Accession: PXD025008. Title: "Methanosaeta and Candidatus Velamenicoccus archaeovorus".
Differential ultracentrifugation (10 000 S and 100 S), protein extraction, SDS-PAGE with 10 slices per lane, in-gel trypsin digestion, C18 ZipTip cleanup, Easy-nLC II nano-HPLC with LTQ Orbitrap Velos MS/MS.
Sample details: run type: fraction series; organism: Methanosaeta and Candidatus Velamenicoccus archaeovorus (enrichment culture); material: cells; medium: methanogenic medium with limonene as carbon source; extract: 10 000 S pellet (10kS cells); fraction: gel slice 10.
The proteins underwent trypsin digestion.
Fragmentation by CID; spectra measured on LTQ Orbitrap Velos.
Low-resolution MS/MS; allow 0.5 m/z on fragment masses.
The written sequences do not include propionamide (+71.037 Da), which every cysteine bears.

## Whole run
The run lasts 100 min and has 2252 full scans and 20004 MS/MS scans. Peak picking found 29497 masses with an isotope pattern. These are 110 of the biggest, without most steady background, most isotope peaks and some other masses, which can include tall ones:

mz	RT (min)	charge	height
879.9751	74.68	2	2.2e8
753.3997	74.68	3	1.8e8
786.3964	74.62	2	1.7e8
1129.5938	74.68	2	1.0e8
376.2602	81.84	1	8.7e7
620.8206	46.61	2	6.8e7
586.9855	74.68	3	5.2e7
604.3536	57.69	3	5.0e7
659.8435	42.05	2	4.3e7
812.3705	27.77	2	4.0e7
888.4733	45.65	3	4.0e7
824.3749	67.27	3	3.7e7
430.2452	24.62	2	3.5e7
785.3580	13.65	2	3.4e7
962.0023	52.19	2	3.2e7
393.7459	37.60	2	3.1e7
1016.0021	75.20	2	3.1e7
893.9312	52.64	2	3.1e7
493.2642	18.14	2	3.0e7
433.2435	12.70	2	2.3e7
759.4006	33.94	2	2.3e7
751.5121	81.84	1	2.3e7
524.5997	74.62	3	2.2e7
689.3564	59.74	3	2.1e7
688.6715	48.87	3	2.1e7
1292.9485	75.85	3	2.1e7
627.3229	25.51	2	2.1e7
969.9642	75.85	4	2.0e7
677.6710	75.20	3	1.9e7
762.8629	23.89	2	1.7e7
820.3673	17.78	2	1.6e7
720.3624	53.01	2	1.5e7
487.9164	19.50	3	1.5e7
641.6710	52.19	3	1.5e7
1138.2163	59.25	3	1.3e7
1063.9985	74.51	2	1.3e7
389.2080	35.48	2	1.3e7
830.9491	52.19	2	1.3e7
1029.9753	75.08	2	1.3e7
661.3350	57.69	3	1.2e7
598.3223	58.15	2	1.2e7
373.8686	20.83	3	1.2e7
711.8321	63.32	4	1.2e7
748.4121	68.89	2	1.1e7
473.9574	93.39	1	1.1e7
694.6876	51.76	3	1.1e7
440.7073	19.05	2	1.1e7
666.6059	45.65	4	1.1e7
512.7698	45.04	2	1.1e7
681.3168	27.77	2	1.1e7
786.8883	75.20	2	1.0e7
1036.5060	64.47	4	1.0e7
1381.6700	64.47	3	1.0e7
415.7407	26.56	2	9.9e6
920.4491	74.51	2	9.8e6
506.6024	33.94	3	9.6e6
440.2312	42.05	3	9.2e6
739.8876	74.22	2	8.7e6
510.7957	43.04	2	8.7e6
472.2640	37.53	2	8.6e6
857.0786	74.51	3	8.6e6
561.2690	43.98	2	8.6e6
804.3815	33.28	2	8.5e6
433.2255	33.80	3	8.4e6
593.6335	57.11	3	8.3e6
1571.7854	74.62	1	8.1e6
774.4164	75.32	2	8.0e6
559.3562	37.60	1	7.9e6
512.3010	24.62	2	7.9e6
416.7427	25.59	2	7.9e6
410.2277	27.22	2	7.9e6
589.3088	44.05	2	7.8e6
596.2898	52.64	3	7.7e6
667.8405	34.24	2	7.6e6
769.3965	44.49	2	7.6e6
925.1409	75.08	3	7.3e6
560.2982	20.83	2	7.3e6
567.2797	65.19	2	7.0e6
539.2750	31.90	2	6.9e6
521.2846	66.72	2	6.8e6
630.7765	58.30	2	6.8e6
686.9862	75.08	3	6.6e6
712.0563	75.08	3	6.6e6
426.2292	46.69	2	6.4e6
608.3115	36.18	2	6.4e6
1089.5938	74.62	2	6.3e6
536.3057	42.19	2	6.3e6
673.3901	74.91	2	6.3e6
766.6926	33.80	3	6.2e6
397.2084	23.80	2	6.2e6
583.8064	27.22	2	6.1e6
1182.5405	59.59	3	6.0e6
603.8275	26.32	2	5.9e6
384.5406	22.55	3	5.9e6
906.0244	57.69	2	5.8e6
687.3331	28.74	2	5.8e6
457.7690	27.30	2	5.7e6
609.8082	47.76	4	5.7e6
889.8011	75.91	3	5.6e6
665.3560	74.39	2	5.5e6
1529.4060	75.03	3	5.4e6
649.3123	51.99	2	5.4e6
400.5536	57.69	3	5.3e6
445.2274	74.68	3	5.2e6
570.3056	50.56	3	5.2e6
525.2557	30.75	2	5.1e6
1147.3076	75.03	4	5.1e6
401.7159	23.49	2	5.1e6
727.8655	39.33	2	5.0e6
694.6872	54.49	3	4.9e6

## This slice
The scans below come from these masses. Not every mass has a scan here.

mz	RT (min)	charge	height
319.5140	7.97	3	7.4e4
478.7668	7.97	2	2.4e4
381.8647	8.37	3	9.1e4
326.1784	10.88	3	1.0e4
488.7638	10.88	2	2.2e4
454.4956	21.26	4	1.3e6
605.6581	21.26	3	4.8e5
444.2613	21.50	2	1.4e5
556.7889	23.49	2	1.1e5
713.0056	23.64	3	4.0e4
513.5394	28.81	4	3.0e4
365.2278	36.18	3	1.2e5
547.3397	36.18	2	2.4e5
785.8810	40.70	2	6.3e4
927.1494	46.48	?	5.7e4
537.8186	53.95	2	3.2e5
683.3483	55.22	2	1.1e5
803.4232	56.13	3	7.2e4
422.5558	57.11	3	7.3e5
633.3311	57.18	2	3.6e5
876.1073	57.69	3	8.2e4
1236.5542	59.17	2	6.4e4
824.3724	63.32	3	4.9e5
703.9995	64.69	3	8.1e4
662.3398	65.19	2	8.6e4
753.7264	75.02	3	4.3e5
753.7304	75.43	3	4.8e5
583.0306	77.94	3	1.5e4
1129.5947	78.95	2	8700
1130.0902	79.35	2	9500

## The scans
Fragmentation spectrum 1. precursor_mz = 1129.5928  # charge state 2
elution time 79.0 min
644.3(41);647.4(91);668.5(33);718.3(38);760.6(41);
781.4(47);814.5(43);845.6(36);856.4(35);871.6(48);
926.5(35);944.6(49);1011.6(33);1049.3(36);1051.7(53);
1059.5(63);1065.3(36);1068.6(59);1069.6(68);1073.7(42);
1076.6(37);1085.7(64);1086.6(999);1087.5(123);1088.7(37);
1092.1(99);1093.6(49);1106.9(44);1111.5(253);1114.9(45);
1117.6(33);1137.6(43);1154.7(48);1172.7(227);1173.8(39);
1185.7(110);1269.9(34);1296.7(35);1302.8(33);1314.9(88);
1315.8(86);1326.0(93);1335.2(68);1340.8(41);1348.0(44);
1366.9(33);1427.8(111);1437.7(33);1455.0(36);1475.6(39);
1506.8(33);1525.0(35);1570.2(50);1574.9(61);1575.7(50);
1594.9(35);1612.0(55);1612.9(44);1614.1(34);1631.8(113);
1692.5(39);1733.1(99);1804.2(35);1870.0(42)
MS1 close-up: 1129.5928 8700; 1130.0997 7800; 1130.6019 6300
Annotated peaks:
mz,ion
647.4,y5
760.6,y6
814.5,b9-NH3
944.6,b10
1068.6,y9-H2O
1069.6,y9-NH3
1073.7,b11
1086.6,y9
1087.5,y9 isotope
1092.1,y20-H2O^2
1154.7,b12-H2O
1172.7,b12
1173.8,b12 isotope
1185.7,y10
1269.9,b13
1296.7,y11-H2O
1314.9,y11
1315.8,y11 isotope
1427.8,y12
1574.9,y13
1594.9,b16-NH3
1612.0,b16
1612.9,b16 isotope
1631.8,y14
1733.1,y15
Peptide call: GIANVATGFLEVPQTIGQEWK
Confidence: near certain

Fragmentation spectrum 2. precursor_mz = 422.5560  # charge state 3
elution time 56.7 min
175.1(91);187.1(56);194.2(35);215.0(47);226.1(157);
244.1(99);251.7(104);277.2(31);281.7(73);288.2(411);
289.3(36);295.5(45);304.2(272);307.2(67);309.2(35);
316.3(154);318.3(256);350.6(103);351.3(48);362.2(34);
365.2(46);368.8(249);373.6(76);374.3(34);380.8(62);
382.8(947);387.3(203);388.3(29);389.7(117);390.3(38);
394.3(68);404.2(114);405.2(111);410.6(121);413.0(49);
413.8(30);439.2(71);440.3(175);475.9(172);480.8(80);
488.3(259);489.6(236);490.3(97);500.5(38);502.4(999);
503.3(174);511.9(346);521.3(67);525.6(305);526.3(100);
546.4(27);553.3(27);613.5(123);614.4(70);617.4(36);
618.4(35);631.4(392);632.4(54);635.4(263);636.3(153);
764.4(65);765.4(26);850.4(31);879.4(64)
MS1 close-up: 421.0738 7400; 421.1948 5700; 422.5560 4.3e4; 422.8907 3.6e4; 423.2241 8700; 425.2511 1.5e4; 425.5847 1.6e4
Annotated peaks:
mz,ion
175.1,y1
194.2,y3^2
226.1,b2-H2O
244.1,b2
251.7,y4^2
288.2,y2
316.3,y5^2
318.3,b5^2
382.8,b6^2
387.3,y3
388.3,y3 isotope
389.7,y6^2
440.3,b7^2
488.3,b4
489.6,b8^2
502.4,y4
503.3,y4 isotope
511.9,y8^2
546.4,b9^2
617.4,b5-H2O
631.4,y5
632.4,y5 isotope
635.4,b5
764.4,b6
765.4,b6 isotope
879.4,b7
Peptide call: DKPFFEDVLR
Confidence: near certain

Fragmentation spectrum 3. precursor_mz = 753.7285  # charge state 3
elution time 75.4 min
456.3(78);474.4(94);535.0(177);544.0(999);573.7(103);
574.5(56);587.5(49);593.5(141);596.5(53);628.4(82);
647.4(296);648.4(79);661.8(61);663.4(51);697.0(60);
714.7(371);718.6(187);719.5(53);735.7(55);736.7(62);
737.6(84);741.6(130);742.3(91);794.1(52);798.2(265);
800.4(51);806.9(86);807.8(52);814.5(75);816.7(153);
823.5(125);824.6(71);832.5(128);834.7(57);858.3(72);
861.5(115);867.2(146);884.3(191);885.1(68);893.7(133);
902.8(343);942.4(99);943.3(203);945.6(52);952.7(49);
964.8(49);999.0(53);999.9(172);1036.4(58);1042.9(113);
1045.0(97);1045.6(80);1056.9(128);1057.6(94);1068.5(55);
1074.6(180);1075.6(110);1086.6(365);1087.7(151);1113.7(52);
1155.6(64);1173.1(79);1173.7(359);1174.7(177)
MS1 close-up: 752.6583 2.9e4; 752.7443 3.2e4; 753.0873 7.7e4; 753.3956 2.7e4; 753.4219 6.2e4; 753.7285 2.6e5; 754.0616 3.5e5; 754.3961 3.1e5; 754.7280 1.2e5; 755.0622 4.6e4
Annotated peaks:
mz,ion
456.3,b5
544.0,y9^2
587.5,b12^2
593.5,y10^2
628.4,b7
647.4,y5
648.4,y5 isotope
714.7,y12^2
741.6,b15-H2O^2
798.2,b16-H2O^2
806.9,b16^2
814.5,b9-H2O
816.7,y14^2
832.5,b9
861.5,y7
867.2,y15^2
902.8,y16^2
945.6,b10
1068.5,y9-H2O
1074.6,b11
1075.6,b11 isotope
1086.6,y9
1087.7,y9 isotope
1173.7,b12
1174.7,b12 isotope
Peptide call: GIAN[+0.9840]VATGFLEVPQTIGQEWK
Confidence: very likely

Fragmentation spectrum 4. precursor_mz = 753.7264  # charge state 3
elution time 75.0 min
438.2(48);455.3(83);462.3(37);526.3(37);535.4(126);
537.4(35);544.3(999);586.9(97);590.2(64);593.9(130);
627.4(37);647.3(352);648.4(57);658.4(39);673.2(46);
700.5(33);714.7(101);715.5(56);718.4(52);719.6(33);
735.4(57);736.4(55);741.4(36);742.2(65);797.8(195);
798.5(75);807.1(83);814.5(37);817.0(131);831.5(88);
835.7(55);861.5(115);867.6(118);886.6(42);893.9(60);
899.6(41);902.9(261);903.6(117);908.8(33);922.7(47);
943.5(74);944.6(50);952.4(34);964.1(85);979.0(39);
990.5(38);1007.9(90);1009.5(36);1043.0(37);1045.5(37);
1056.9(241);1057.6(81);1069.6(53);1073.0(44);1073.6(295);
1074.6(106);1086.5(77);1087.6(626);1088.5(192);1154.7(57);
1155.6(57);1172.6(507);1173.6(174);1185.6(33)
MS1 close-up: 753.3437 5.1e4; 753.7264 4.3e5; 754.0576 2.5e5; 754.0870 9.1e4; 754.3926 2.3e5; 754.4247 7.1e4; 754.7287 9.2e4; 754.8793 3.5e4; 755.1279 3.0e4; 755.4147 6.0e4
Same precursor as scan 3 and at about the same time. A modification may sit on another residue here, which would move the fragments between the two sites. The peaks in common include that scan's y5, y7, y9^2, y10^2, y12^2, y14^2, y15^2 and y16^2.
Annotated peaks:
mz,ion
438.2,b5-NH3
455.3,b5
462.3,y3
526.3,b6
537.4,b11^2
544.3,y9^2
586.9,b12^2
593.9,y10^2
627.4,b7
647.3,y5
648.4,y5 isotope
658.4,y11^2
714.7,y12^2
807.1,b16^2
817.0,y14^2
831.5,b9
861.5,y7
867.6,y15^2
899.6,b18^2
902.9,y16^2
964.1,b19^2
990.5,y8
1009.5,y18^2
1056.9,b20^2
1069.6,y9-H2O
1073.6,b11
1074.6,b11 isotope
1087.6,y9
1088.5,y9 isotope
1154.7,b12-H2O
1172.6,b12
1173.6,b12 isotope
Peptide call: GIANVATGFLEVPQ[+0.9840]TIGQEWK
Confidence: near certain

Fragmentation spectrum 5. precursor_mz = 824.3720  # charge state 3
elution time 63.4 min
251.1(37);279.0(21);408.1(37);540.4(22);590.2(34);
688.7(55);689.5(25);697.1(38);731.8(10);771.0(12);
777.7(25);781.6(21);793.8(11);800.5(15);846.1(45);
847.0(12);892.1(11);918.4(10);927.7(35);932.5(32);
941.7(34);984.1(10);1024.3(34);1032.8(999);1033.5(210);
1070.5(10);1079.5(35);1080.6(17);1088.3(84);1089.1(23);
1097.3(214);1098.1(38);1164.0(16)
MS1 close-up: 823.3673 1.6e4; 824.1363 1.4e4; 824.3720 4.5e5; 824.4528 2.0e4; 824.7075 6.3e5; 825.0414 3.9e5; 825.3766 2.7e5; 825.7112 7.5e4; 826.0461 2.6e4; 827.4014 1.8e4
Annotated peaks:
mz,ion
251.1,a2
279.0,b2
408.1,b3
540.4,y9^2
697.1,b11^2
777.7,y13^2
781.6,b6
846.1,y14^2
918.4,b7
927.7,y15^2
932.5,y8
941.7,b15^2
1032.8,y17^2
1079.5,y9
1080.6,y9 isotope
1088.3,y18-H2O^2
1097.3,y18^2
Peptide call: DYEPLYHPDYVFDQVEQADK
Confidence: near certain

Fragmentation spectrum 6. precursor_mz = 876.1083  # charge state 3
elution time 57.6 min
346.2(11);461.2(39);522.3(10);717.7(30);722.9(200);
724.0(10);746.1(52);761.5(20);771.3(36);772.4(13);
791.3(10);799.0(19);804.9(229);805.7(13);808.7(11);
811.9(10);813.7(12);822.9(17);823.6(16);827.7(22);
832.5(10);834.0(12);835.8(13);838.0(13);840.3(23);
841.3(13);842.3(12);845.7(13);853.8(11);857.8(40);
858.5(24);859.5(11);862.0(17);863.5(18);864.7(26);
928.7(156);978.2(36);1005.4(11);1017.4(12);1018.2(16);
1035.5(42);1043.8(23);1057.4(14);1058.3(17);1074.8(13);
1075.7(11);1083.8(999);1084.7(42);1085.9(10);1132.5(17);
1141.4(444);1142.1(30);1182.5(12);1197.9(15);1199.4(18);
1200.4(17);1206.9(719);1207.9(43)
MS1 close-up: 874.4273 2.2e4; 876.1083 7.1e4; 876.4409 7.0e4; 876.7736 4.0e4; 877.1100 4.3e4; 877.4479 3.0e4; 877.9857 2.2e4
Annotated peaks:
mz,ion
461.2,b4
717.7,y13^2
722.9,y20^3
746.1,y14^2
771.3,b7
772.4,b7 isotope
804.9,y22^3
928.7,y17^2
978.2,y18^2
1035.5,y19^2
1043.8,y10
1083.8,y20^2
1141.4,y21^2
1206.9,y22^2
Peptide call: DVMDPNVTTYGFDKPTSTIIVNAK
Confidence: near certain

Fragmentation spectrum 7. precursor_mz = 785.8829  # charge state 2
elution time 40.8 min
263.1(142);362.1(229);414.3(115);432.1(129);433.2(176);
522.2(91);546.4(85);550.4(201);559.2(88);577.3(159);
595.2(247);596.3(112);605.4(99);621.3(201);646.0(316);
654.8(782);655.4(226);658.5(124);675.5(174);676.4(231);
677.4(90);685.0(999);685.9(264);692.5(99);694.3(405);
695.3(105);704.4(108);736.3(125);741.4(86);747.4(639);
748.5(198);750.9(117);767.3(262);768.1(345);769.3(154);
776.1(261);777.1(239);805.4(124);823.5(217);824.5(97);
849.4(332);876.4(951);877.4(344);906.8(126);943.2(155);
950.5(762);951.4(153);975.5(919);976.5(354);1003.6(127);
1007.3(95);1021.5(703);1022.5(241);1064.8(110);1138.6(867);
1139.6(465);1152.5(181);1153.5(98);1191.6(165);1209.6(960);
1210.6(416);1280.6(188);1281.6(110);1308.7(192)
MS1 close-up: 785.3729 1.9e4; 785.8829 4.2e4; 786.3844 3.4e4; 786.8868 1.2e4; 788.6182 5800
Annotated peaks:
mz,ion
263.1,b2
362.1,y4 or b3
433.2,y5
522.2,a5
546.4,y6
550.4,b5
605.4,y12^2
621.3,b6
654.8,y13^2
675.5,y7
704.4,b7-H2O
849.4,y8
950.5,y9
951.4,y9 isotope
1021.5,y10
1022.5,y10 isotope
1138.6,b10
1139.6,b10 isotope
1152.5,y11
1153.5,y11 isotope
1191.6,b11-H2O or y12-H2O
1209.6,y12
1210.6,y12 isotope
1280.6,b12
1281.6,b12 isotope
1308.7,y13
Peptide call: VYVGMATCEIAAGSK
Confidence: near certain

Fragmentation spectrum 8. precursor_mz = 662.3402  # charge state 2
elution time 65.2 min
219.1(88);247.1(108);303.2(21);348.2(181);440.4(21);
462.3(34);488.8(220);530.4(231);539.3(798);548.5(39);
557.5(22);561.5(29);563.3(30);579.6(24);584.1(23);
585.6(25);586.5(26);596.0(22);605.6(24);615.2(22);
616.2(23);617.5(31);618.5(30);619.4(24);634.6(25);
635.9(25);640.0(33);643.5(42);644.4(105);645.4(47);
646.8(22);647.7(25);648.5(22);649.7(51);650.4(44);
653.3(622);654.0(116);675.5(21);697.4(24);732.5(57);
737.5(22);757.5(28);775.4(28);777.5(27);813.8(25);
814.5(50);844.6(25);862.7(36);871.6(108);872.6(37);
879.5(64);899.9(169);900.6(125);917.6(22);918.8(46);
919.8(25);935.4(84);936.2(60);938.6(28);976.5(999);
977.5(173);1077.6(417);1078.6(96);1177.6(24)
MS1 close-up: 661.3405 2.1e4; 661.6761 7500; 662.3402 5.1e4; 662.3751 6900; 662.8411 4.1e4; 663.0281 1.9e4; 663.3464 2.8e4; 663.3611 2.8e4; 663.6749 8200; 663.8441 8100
Annotated peaks:
mz,ion
219.1,a2
247.1,b2
348.2,b3
440.4,y7^2
462.3,y3
488.8,y8^2
530.4,y9-H2O^2
539.3,y9^2
561.5,y4
653.3,parent-H2O^2
675.5,y5
732.5,y6
879.5,y7
976.5,y8
977.5,y8 isotope
1077.6,y9
1078.6,y9 isotope
1177.6,b10
Peptide call: FVTPFGNVWEK
Confidence: near certain

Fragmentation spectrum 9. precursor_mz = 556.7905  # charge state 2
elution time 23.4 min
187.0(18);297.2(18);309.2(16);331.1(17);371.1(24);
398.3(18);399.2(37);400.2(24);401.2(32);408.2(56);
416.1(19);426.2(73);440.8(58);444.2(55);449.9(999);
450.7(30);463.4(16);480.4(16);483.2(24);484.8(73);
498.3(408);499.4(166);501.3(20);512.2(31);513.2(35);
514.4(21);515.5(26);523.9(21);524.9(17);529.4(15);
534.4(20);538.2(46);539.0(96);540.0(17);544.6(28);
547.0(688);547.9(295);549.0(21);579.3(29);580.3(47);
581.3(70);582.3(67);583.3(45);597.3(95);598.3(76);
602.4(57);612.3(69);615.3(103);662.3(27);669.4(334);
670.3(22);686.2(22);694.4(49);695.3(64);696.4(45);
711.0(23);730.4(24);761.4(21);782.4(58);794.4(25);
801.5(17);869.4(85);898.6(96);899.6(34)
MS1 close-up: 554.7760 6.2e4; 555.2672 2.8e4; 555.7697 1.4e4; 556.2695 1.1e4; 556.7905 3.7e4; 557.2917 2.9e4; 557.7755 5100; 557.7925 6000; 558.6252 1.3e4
Annotated peaks:
mz,ion
331.1,b4
401.2,y3
426.2,b5-H2O
444.2,b5
483.2,b6-H2O
484.8,y9^2
498.3,y4
499.4,y4 isotope
501.3,b6
597.3,b7-H2O
612.3,y5
615.3,b7
669.4,y6
670.3,y6 isotope
694.4,b8-H2O
695.3,b8-NH3
782.4,y7
869.4,y8
Peptide call: GSVSLGNPPER
Confidence: very likely

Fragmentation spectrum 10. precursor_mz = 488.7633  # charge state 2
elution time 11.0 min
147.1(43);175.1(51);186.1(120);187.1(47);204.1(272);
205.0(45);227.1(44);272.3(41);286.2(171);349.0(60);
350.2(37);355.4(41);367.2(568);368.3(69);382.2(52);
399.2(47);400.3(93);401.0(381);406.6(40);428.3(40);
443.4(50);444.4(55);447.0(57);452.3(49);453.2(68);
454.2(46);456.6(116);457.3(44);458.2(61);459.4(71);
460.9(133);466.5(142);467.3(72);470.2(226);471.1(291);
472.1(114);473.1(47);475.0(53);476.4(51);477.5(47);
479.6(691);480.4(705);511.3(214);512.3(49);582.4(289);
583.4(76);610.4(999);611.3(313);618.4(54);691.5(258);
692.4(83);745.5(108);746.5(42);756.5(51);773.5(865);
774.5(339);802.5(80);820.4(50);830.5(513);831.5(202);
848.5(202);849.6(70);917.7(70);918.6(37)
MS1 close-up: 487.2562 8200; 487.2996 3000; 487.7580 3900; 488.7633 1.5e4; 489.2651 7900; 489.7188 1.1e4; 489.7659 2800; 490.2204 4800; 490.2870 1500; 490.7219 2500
Annotated peaks:
mz,ion
147.1,y1
186.1,y2-H2O
204.1,y2
286.2,b2
367.2,y3
368.3,y3 isotope
466.5,y4
479.6,parent-H2O^2
511.3,b4
512.3,b4 isotope
610.4,b5
611.3,b5 isotope
691.5,y6
692.4,y6 isotope
756.5,b6-NH3
773.5,b6
774.5,b6 isotope
802.5,y7-H2O or a7
820.4,y7
830.5,b7
831.5,b7 isotope
Peptide call: REPQVYGK
Confidence: near certain

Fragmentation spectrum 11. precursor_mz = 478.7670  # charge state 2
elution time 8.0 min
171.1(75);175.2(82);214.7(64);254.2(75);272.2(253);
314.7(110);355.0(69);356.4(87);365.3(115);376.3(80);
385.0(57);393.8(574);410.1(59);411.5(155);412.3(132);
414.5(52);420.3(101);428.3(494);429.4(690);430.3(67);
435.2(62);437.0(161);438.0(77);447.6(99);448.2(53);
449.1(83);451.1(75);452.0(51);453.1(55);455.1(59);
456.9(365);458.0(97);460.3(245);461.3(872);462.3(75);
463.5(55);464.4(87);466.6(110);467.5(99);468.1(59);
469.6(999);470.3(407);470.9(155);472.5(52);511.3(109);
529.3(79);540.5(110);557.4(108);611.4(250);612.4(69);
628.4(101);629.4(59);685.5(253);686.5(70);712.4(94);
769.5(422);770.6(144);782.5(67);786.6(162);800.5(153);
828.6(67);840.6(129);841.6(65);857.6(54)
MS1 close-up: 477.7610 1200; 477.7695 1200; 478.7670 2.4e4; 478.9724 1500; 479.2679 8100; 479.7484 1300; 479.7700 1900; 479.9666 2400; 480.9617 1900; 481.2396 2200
Annotated peaks:
mz,ion
171.1,b2
175.2,y1
254.2,y2-H2O
272.2,y2
314.7,y5^2
365.3,y6^2
393.8,y7^2
428.3,y3
429.4,y8^2
469.6,parent-H2O^2
511.3,b6-H2O
529.3,b6
540.5,y4-NH3
557.4,y4
611.4,y5-NH3
612.4,y5-NH3 isotope
628.4,y5
685.5,b7
686.5,b7 isotope
712.4,y6-NH3
782.5,b8
786.6,y7
840.6,y8-NH3
841.6,y8-NH3 isotope
857.6,y8
Peptide call: VAGTAERPR
Confidence: near certain

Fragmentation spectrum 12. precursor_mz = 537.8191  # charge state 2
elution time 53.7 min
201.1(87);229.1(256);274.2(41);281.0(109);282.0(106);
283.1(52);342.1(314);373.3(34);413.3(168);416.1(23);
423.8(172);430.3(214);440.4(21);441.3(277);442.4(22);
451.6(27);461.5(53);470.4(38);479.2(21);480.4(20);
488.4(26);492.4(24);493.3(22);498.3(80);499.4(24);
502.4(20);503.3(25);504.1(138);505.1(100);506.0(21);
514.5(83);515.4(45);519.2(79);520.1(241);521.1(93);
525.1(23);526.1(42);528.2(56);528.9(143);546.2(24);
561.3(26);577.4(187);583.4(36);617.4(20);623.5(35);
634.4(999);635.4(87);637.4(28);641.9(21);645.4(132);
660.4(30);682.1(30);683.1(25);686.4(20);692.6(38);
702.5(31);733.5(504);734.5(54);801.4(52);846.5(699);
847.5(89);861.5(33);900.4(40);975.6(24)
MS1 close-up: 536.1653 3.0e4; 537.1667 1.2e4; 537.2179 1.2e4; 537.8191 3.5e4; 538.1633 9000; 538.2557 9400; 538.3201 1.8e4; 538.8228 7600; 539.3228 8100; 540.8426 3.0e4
Annotated peaks:
mz,ion
201.1,a2
229.1,b2
274.2,y2
342.1,b3
373.3,y3
413.3,a4 or y4-NH3
423.8,y8^2
430.3,y4
441.3,b4
442.4,b4 isotope
470.4,a5
488.4,y9^2
498.3,b5
499.4,b5 isotope
528.9,parent-H2O^2
577.4,y5
634.4,y6
635.4,y6 isotope
645.4,b6
702.5,b7
733.5,y7
734.5,y7 isotope
801.4,b8
846.5,y8
847.5,y8 isotope
975.6,y9
Peptide call: VELVGFGVVR
Confidence: near certain

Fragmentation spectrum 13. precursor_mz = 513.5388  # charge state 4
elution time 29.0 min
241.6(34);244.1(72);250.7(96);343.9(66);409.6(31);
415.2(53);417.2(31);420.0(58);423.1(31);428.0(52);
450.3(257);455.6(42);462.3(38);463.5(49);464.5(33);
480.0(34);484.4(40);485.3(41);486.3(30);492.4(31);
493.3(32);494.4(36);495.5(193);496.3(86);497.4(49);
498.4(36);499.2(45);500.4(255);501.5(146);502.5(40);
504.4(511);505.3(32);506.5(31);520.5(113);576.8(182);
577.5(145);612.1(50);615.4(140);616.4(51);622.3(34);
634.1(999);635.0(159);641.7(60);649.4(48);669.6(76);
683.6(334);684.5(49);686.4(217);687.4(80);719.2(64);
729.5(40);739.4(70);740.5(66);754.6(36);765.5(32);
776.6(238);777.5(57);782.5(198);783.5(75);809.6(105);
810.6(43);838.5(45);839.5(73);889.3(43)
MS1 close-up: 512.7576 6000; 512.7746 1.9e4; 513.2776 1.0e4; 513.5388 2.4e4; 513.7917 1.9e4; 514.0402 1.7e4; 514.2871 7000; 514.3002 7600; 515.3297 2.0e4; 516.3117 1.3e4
Annotated peaks:
mz,ion
250.7,y4^2
450.3,y8^2 or b13-H2O^3
500.4,y4
520.5,b10^2
576.8,b11^2
612.1,y11^2
615.4,y5
616.4,y5 isotope
634.1,b12^2
683.6,b13^2
686.4,y6
687.4,y6 isotope
776.6,b15^2
Peptide call: RTAADASRPLLNVADPQKK
Confidence: near certain

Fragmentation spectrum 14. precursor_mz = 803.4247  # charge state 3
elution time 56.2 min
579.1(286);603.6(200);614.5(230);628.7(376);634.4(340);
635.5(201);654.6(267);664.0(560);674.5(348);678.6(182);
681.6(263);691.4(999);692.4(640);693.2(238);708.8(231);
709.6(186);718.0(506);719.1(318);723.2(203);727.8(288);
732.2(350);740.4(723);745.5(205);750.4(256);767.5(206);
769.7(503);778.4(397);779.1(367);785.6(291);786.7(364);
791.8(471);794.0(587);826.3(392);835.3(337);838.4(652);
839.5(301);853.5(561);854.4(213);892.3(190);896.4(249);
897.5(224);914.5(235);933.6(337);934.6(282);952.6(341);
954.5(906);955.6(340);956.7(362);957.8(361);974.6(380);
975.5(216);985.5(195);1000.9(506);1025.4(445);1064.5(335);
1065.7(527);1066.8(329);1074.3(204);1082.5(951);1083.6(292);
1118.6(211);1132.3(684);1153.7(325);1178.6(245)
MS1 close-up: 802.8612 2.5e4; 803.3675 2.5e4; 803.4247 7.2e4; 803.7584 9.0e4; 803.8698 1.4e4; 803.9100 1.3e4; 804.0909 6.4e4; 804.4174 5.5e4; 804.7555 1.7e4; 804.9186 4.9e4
Annotated peaks:
mz,ion
628.7,b12^2
664.0,b13^2
674.5,b6
718.0,y14^2
727.8,b15^2
740.4,y6
745.5,b7
778.4,b16^2
835.3,b17^2
853.5,y7
854.4,y7 isotope
954.5,y8
955.6,y8 isotope
974.6,b9
975.5,b9 isotope
1000.9,b20^2
1025.4,y9
1082.5,y10
1083.6,y10 isotope
1153.7,y11
Peptide call: KAYVLVATQPIAAGATIDESMMK
Confidence: near certain

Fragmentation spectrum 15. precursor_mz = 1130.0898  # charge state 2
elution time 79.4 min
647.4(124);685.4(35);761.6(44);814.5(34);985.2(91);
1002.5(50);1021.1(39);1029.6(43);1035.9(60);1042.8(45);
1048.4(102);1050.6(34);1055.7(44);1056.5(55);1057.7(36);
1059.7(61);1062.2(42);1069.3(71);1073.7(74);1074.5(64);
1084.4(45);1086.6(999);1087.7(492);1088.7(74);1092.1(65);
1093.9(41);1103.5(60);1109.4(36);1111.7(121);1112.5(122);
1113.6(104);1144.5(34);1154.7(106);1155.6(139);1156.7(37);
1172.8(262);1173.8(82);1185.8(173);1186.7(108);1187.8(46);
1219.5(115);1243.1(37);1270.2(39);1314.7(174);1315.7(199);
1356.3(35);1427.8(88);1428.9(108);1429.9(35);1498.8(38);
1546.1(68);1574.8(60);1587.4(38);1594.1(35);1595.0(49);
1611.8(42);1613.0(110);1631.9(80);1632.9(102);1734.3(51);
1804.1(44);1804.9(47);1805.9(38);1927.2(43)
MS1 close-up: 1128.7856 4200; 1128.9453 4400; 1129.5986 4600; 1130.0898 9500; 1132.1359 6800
Annotated peaks:
mz,ion
647.4,y5
814.5,b9-NH3
1055.7,b11-H2O
1073.7,b11
1074.5,b11 isotope
1086.6,y9
1087.7,y9 isotope
1154.7,b12-H2O
1172.8,b12
1173.8,b12 isotope
1185.8,y10
1186.7,y10 isotope
1314.7,y11
1427.8,y12
1498.8,b15
1574.8,y13
1594.1,b16-H2O
1595.0,b16-NH3
1611.8,b16
1631.9,y14
1804.1,y16
1804.9,y16 isotope
Peptide call: GIANVATGFLEVPQTIGQEWK via the M+1 peak
Confidence: toss-up
Other candidates: GIAN[+0.9840]VATGFLEVPQTIGQEWK (long shot)

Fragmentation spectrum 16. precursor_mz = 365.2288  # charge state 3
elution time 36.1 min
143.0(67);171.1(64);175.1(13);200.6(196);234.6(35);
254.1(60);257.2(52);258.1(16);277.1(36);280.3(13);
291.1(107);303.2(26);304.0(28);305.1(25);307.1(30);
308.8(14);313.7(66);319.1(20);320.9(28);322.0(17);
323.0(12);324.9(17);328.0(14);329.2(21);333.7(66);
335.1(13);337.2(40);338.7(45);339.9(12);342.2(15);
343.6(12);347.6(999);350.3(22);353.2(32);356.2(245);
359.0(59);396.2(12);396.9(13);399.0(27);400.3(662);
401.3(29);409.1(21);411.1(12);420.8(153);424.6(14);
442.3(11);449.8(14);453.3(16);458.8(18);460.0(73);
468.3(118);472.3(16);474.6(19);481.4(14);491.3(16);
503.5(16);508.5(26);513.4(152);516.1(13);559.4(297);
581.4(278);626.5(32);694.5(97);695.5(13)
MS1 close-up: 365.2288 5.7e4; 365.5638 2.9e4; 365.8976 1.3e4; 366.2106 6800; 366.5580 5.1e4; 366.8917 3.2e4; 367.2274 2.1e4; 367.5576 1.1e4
Annotated peaks:
mz,ion
200.6,y4^2
234.6,b4^2
254.1,b2
257.2,y5^2
291.1,b5^2
303.2,y3
313.7,y6^2
347.6,b6^2
353.2,b3
400.3,y4
401.3,y4 isotope
420.8,y8^2
468.3,b4
513.4,y5
581.4,b5
626.5,y6
694.5,b6
695.5,b6 isotope
Peptide call: RPVDILPGVK
Confidence: near certain

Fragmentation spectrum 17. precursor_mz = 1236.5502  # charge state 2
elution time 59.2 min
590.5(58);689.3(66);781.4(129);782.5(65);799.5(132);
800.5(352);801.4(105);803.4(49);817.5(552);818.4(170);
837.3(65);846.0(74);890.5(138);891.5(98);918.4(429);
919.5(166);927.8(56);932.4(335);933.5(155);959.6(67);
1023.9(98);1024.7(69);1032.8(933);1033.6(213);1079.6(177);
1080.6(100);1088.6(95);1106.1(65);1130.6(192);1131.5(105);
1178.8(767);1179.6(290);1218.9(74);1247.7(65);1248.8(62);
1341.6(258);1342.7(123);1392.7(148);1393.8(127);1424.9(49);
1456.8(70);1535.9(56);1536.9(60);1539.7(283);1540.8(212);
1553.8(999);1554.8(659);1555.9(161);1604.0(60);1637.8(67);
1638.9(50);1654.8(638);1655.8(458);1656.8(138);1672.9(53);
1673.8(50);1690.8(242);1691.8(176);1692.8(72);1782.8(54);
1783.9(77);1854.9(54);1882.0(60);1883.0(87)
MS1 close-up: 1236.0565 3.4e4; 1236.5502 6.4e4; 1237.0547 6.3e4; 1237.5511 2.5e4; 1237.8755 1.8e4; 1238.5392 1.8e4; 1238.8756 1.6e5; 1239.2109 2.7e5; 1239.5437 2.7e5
Annotated peaks:
mz,ion
689.3,y6
781.4,b6
782.5,b6 isotope
799.5,y7-H2O
800.5,y7-NH3
801.4,y7-NH3 isotope
817.5,y7
818.4,y7 isotope
846.0,y14^2
890.5,a7
918.4,b7
919.5,b7 isotope
927.8,y15^2
932.4,y8
933.5,y8 isotope
1032.8,y17^2
1079.6,y9
1080.6,y9 isotope
1130.6,b9
1131.5,b9 isotope
1178.8,y19^2 or y10
1341.6,y11
1342.7,y11 isotope
1392.7,b11
1393.8,b11 isotope
1456.8,y12
1539.7,b12
1540.8,b12 isotope
1553.8,y13
1554.8,y13 isotope
1637.8,b13-NH3
1638.9,b13-NH3 isotope
1654.8,b13
1655.8,b13 isotope
1672.9,y14-H2O
1690.8,y14
1691.8,y14 isotope
1782.8,b14
1882.0,b15
Peptide call: DYEPLYHPDYVFDQVEQADK via the M+1 peak
Confidence: likely
Other candidates: DYEPLYHPDYVFDQ[+0.9840]VEQADK (long shot); DYEPLYHPDYVFDQVEQ[+0.9840]ADK (long shot)

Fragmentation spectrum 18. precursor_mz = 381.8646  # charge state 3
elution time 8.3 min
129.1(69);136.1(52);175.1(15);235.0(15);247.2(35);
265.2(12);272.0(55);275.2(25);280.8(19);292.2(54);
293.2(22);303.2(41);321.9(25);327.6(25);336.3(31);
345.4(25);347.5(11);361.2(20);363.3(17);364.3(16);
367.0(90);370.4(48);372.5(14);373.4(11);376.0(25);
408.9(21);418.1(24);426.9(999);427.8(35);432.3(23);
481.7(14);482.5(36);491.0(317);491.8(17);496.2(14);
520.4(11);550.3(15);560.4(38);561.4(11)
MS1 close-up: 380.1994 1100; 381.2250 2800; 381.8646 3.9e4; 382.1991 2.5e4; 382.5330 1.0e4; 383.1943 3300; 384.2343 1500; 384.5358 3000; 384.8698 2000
Annotated peaks:
mz,ion
275.2,b2-NH3
292.2,b2
303.2,y2
345.4,y5^2
426.9,y6^2
432.3,y3
491.0,y7^2
560.4,y4
561.4,y4 isotope
Peptide call: YKYEQEKR
Confidence: near certain

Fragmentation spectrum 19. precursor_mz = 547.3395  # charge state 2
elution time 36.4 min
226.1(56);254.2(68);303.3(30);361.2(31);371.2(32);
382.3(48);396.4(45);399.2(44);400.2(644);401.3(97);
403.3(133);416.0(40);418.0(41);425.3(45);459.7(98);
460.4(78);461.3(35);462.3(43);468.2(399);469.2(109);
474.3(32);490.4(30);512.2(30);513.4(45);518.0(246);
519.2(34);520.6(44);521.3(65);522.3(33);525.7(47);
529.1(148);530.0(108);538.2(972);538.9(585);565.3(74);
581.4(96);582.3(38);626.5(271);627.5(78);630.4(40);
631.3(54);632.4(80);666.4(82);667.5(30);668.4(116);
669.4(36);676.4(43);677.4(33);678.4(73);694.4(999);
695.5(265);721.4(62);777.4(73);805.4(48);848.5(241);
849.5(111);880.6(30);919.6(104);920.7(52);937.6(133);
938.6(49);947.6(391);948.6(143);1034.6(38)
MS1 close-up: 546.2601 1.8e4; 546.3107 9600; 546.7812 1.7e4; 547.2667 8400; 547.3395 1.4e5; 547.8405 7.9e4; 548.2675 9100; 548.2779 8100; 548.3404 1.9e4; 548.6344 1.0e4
Same neutral mass as scan 16, in a different charge state and at about the same time. Shared peaks include scan 16's b2, b4, b5, b6, y3, y4, y5 and y6.
Annotated peaks:
mz,ion
226.1,a2
254.2,b2
303.3,y3
371.2,y7^2
382.3,y4-H2O
400.2,y4
401.3,y4 isotope
468.2,b4
469.2,b4 isotope
513.4,y5
538.2,parent-H2O^2
581.4,b5
582.3,b5 isotope
626.5,y6
627.5,y6 isotope
666.4,a6
676.4,b6-H2O
694.4,b6
695.5,b6 isotope
848.5,b8
849.5,b8 isotope
919.6,y9-H2O or a9
937.6,y9
938.6,y9 isotope
947.6,b9
948.6,b9 isotope
Peptide call: RPVDILPGVK
Confidence: near certain

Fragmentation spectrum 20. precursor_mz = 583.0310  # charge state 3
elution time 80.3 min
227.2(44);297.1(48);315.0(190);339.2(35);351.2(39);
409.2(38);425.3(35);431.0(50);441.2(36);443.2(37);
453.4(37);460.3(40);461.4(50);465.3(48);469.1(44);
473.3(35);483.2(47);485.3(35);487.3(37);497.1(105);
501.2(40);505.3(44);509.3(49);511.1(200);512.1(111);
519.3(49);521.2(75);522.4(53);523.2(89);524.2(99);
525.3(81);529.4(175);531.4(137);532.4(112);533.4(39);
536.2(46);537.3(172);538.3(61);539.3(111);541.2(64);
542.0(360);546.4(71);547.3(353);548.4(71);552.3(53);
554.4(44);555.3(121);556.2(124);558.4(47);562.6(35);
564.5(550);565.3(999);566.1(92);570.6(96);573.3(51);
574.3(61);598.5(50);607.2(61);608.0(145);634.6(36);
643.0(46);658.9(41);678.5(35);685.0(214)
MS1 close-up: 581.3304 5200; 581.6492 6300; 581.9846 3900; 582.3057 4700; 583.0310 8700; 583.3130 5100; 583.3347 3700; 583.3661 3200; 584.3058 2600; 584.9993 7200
Annotated peaks: none made
Peptide call: none found

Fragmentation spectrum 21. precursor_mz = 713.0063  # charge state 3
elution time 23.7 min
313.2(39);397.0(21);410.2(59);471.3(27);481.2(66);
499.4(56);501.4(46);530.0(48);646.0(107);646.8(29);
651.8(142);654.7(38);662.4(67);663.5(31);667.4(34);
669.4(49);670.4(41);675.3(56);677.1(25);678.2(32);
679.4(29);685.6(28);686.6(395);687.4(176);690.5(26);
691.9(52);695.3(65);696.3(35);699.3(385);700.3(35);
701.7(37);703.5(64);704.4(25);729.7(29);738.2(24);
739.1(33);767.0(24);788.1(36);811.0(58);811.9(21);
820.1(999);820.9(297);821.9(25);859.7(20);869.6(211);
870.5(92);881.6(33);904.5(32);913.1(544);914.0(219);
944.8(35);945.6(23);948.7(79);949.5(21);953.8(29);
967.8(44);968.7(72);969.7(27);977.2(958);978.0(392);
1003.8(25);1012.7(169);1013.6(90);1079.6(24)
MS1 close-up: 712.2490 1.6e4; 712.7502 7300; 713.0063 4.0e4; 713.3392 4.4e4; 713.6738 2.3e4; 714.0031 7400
Annotated peaks:
mz,ion
313.2,b4
499.4,b6
646.0,b15^2
651.8,y22^3
662.4,y7
663.5,y7 isotope
767.0,b18^2
820.1,y18^2
869.6,y19^2
913.1,y20^2
977.2,y22^2
1012.7,y23^2
1079.6,b12
Peptide call: IAGASVPAHAGM[+15.9949]GPGGQGGQGMGR
Confidence: near certain

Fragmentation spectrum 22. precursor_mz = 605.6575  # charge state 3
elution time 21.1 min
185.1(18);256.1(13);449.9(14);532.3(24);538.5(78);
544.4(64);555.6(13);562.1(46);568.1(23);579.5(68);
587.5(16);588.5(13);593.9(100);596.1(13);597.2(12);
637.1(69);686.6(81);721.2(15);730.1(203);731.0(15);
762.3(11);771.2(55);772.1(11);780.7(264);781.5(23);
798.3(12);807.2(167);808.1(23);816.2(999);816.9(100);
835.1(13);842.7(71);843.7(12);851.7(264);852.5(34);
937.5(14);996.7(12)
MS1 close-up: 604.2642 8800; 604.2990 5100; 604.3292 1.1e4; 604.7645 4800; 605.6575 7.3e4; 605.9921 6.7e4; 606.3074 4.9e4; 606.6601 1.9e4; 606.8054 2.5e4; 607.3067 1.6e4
Annotated peaks:
mz,ion
532.3,y4
544.4,y15^3
568.1,y16^3
579.5,y10^2
637.1,y11^2
686.6,y12^2
730.1,y13^2
771.2,b15^2
780.7,y14^2
807.2,y15-H2O^2
816.2,y15^2
851.7,y16^2
Peptide call: IAATSVDGSDRPLKEQK
Confidence: near certain

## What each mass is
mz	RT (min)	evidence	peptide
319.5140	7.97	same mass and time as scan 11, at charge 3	VAGTAERPR
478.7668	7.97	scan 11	VAGTAERPR
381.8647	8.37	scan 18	YKYEQEKR
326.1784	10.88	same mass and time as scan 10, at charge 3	REPQVYGK
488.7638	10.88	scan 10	REPQVYGK
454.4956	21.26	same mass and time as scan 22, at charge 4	IAATSVDGSDRPLKEQK
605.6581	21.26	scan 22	IAATSVDGSDRPLKEQK
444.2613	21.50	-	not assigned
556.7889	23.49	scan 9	GSVSLGNPPER
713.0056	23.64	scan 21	IAGASVPAHAGM[+15.9949]GPGGQGGQGMGR
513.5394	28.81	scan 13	RTAADASRPLLNVADPQKK
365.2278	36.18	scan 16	RPVDILPGVK
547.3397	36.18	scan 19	RPVDILPGVK
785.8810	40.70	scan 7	VYVGMATCEIAAGSK
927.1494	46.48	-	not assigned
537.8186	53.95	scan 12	VELVGFGVVR
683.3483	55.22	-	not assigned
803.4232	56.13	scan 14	KAYVLVATQPIAAGATIDESMMK
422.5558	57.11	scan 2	DKPFFEDVLR
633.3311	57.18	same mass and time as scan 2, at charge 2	DKPFFEDVLR
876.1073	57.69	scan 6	DVMDPNVTTYGFDKPTSTIIVNAK
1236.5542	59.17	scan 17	DYEPLYHPDYVFDQVEQADK via the M+1 peak (modification uncertain)
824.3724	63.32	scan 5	DYEPLYHPDYVFDQVEQADK
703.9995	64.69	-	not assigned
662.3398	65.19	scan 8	FVTPFGNVWEK
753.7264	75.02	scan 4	GIANVATGFLEVPQ[+0.9840]TIGQEWK
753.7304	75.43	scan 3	GIAN[+0.9840]VATGFLEVPQTIGQEWK
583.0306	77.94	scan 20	not assigned
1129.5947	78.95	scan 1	GIANVATGFLEVPQTIGQEWK
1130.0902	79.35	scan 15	GIANVATGFLEVPQTIGQEWK via the M+1 peak (uncertain)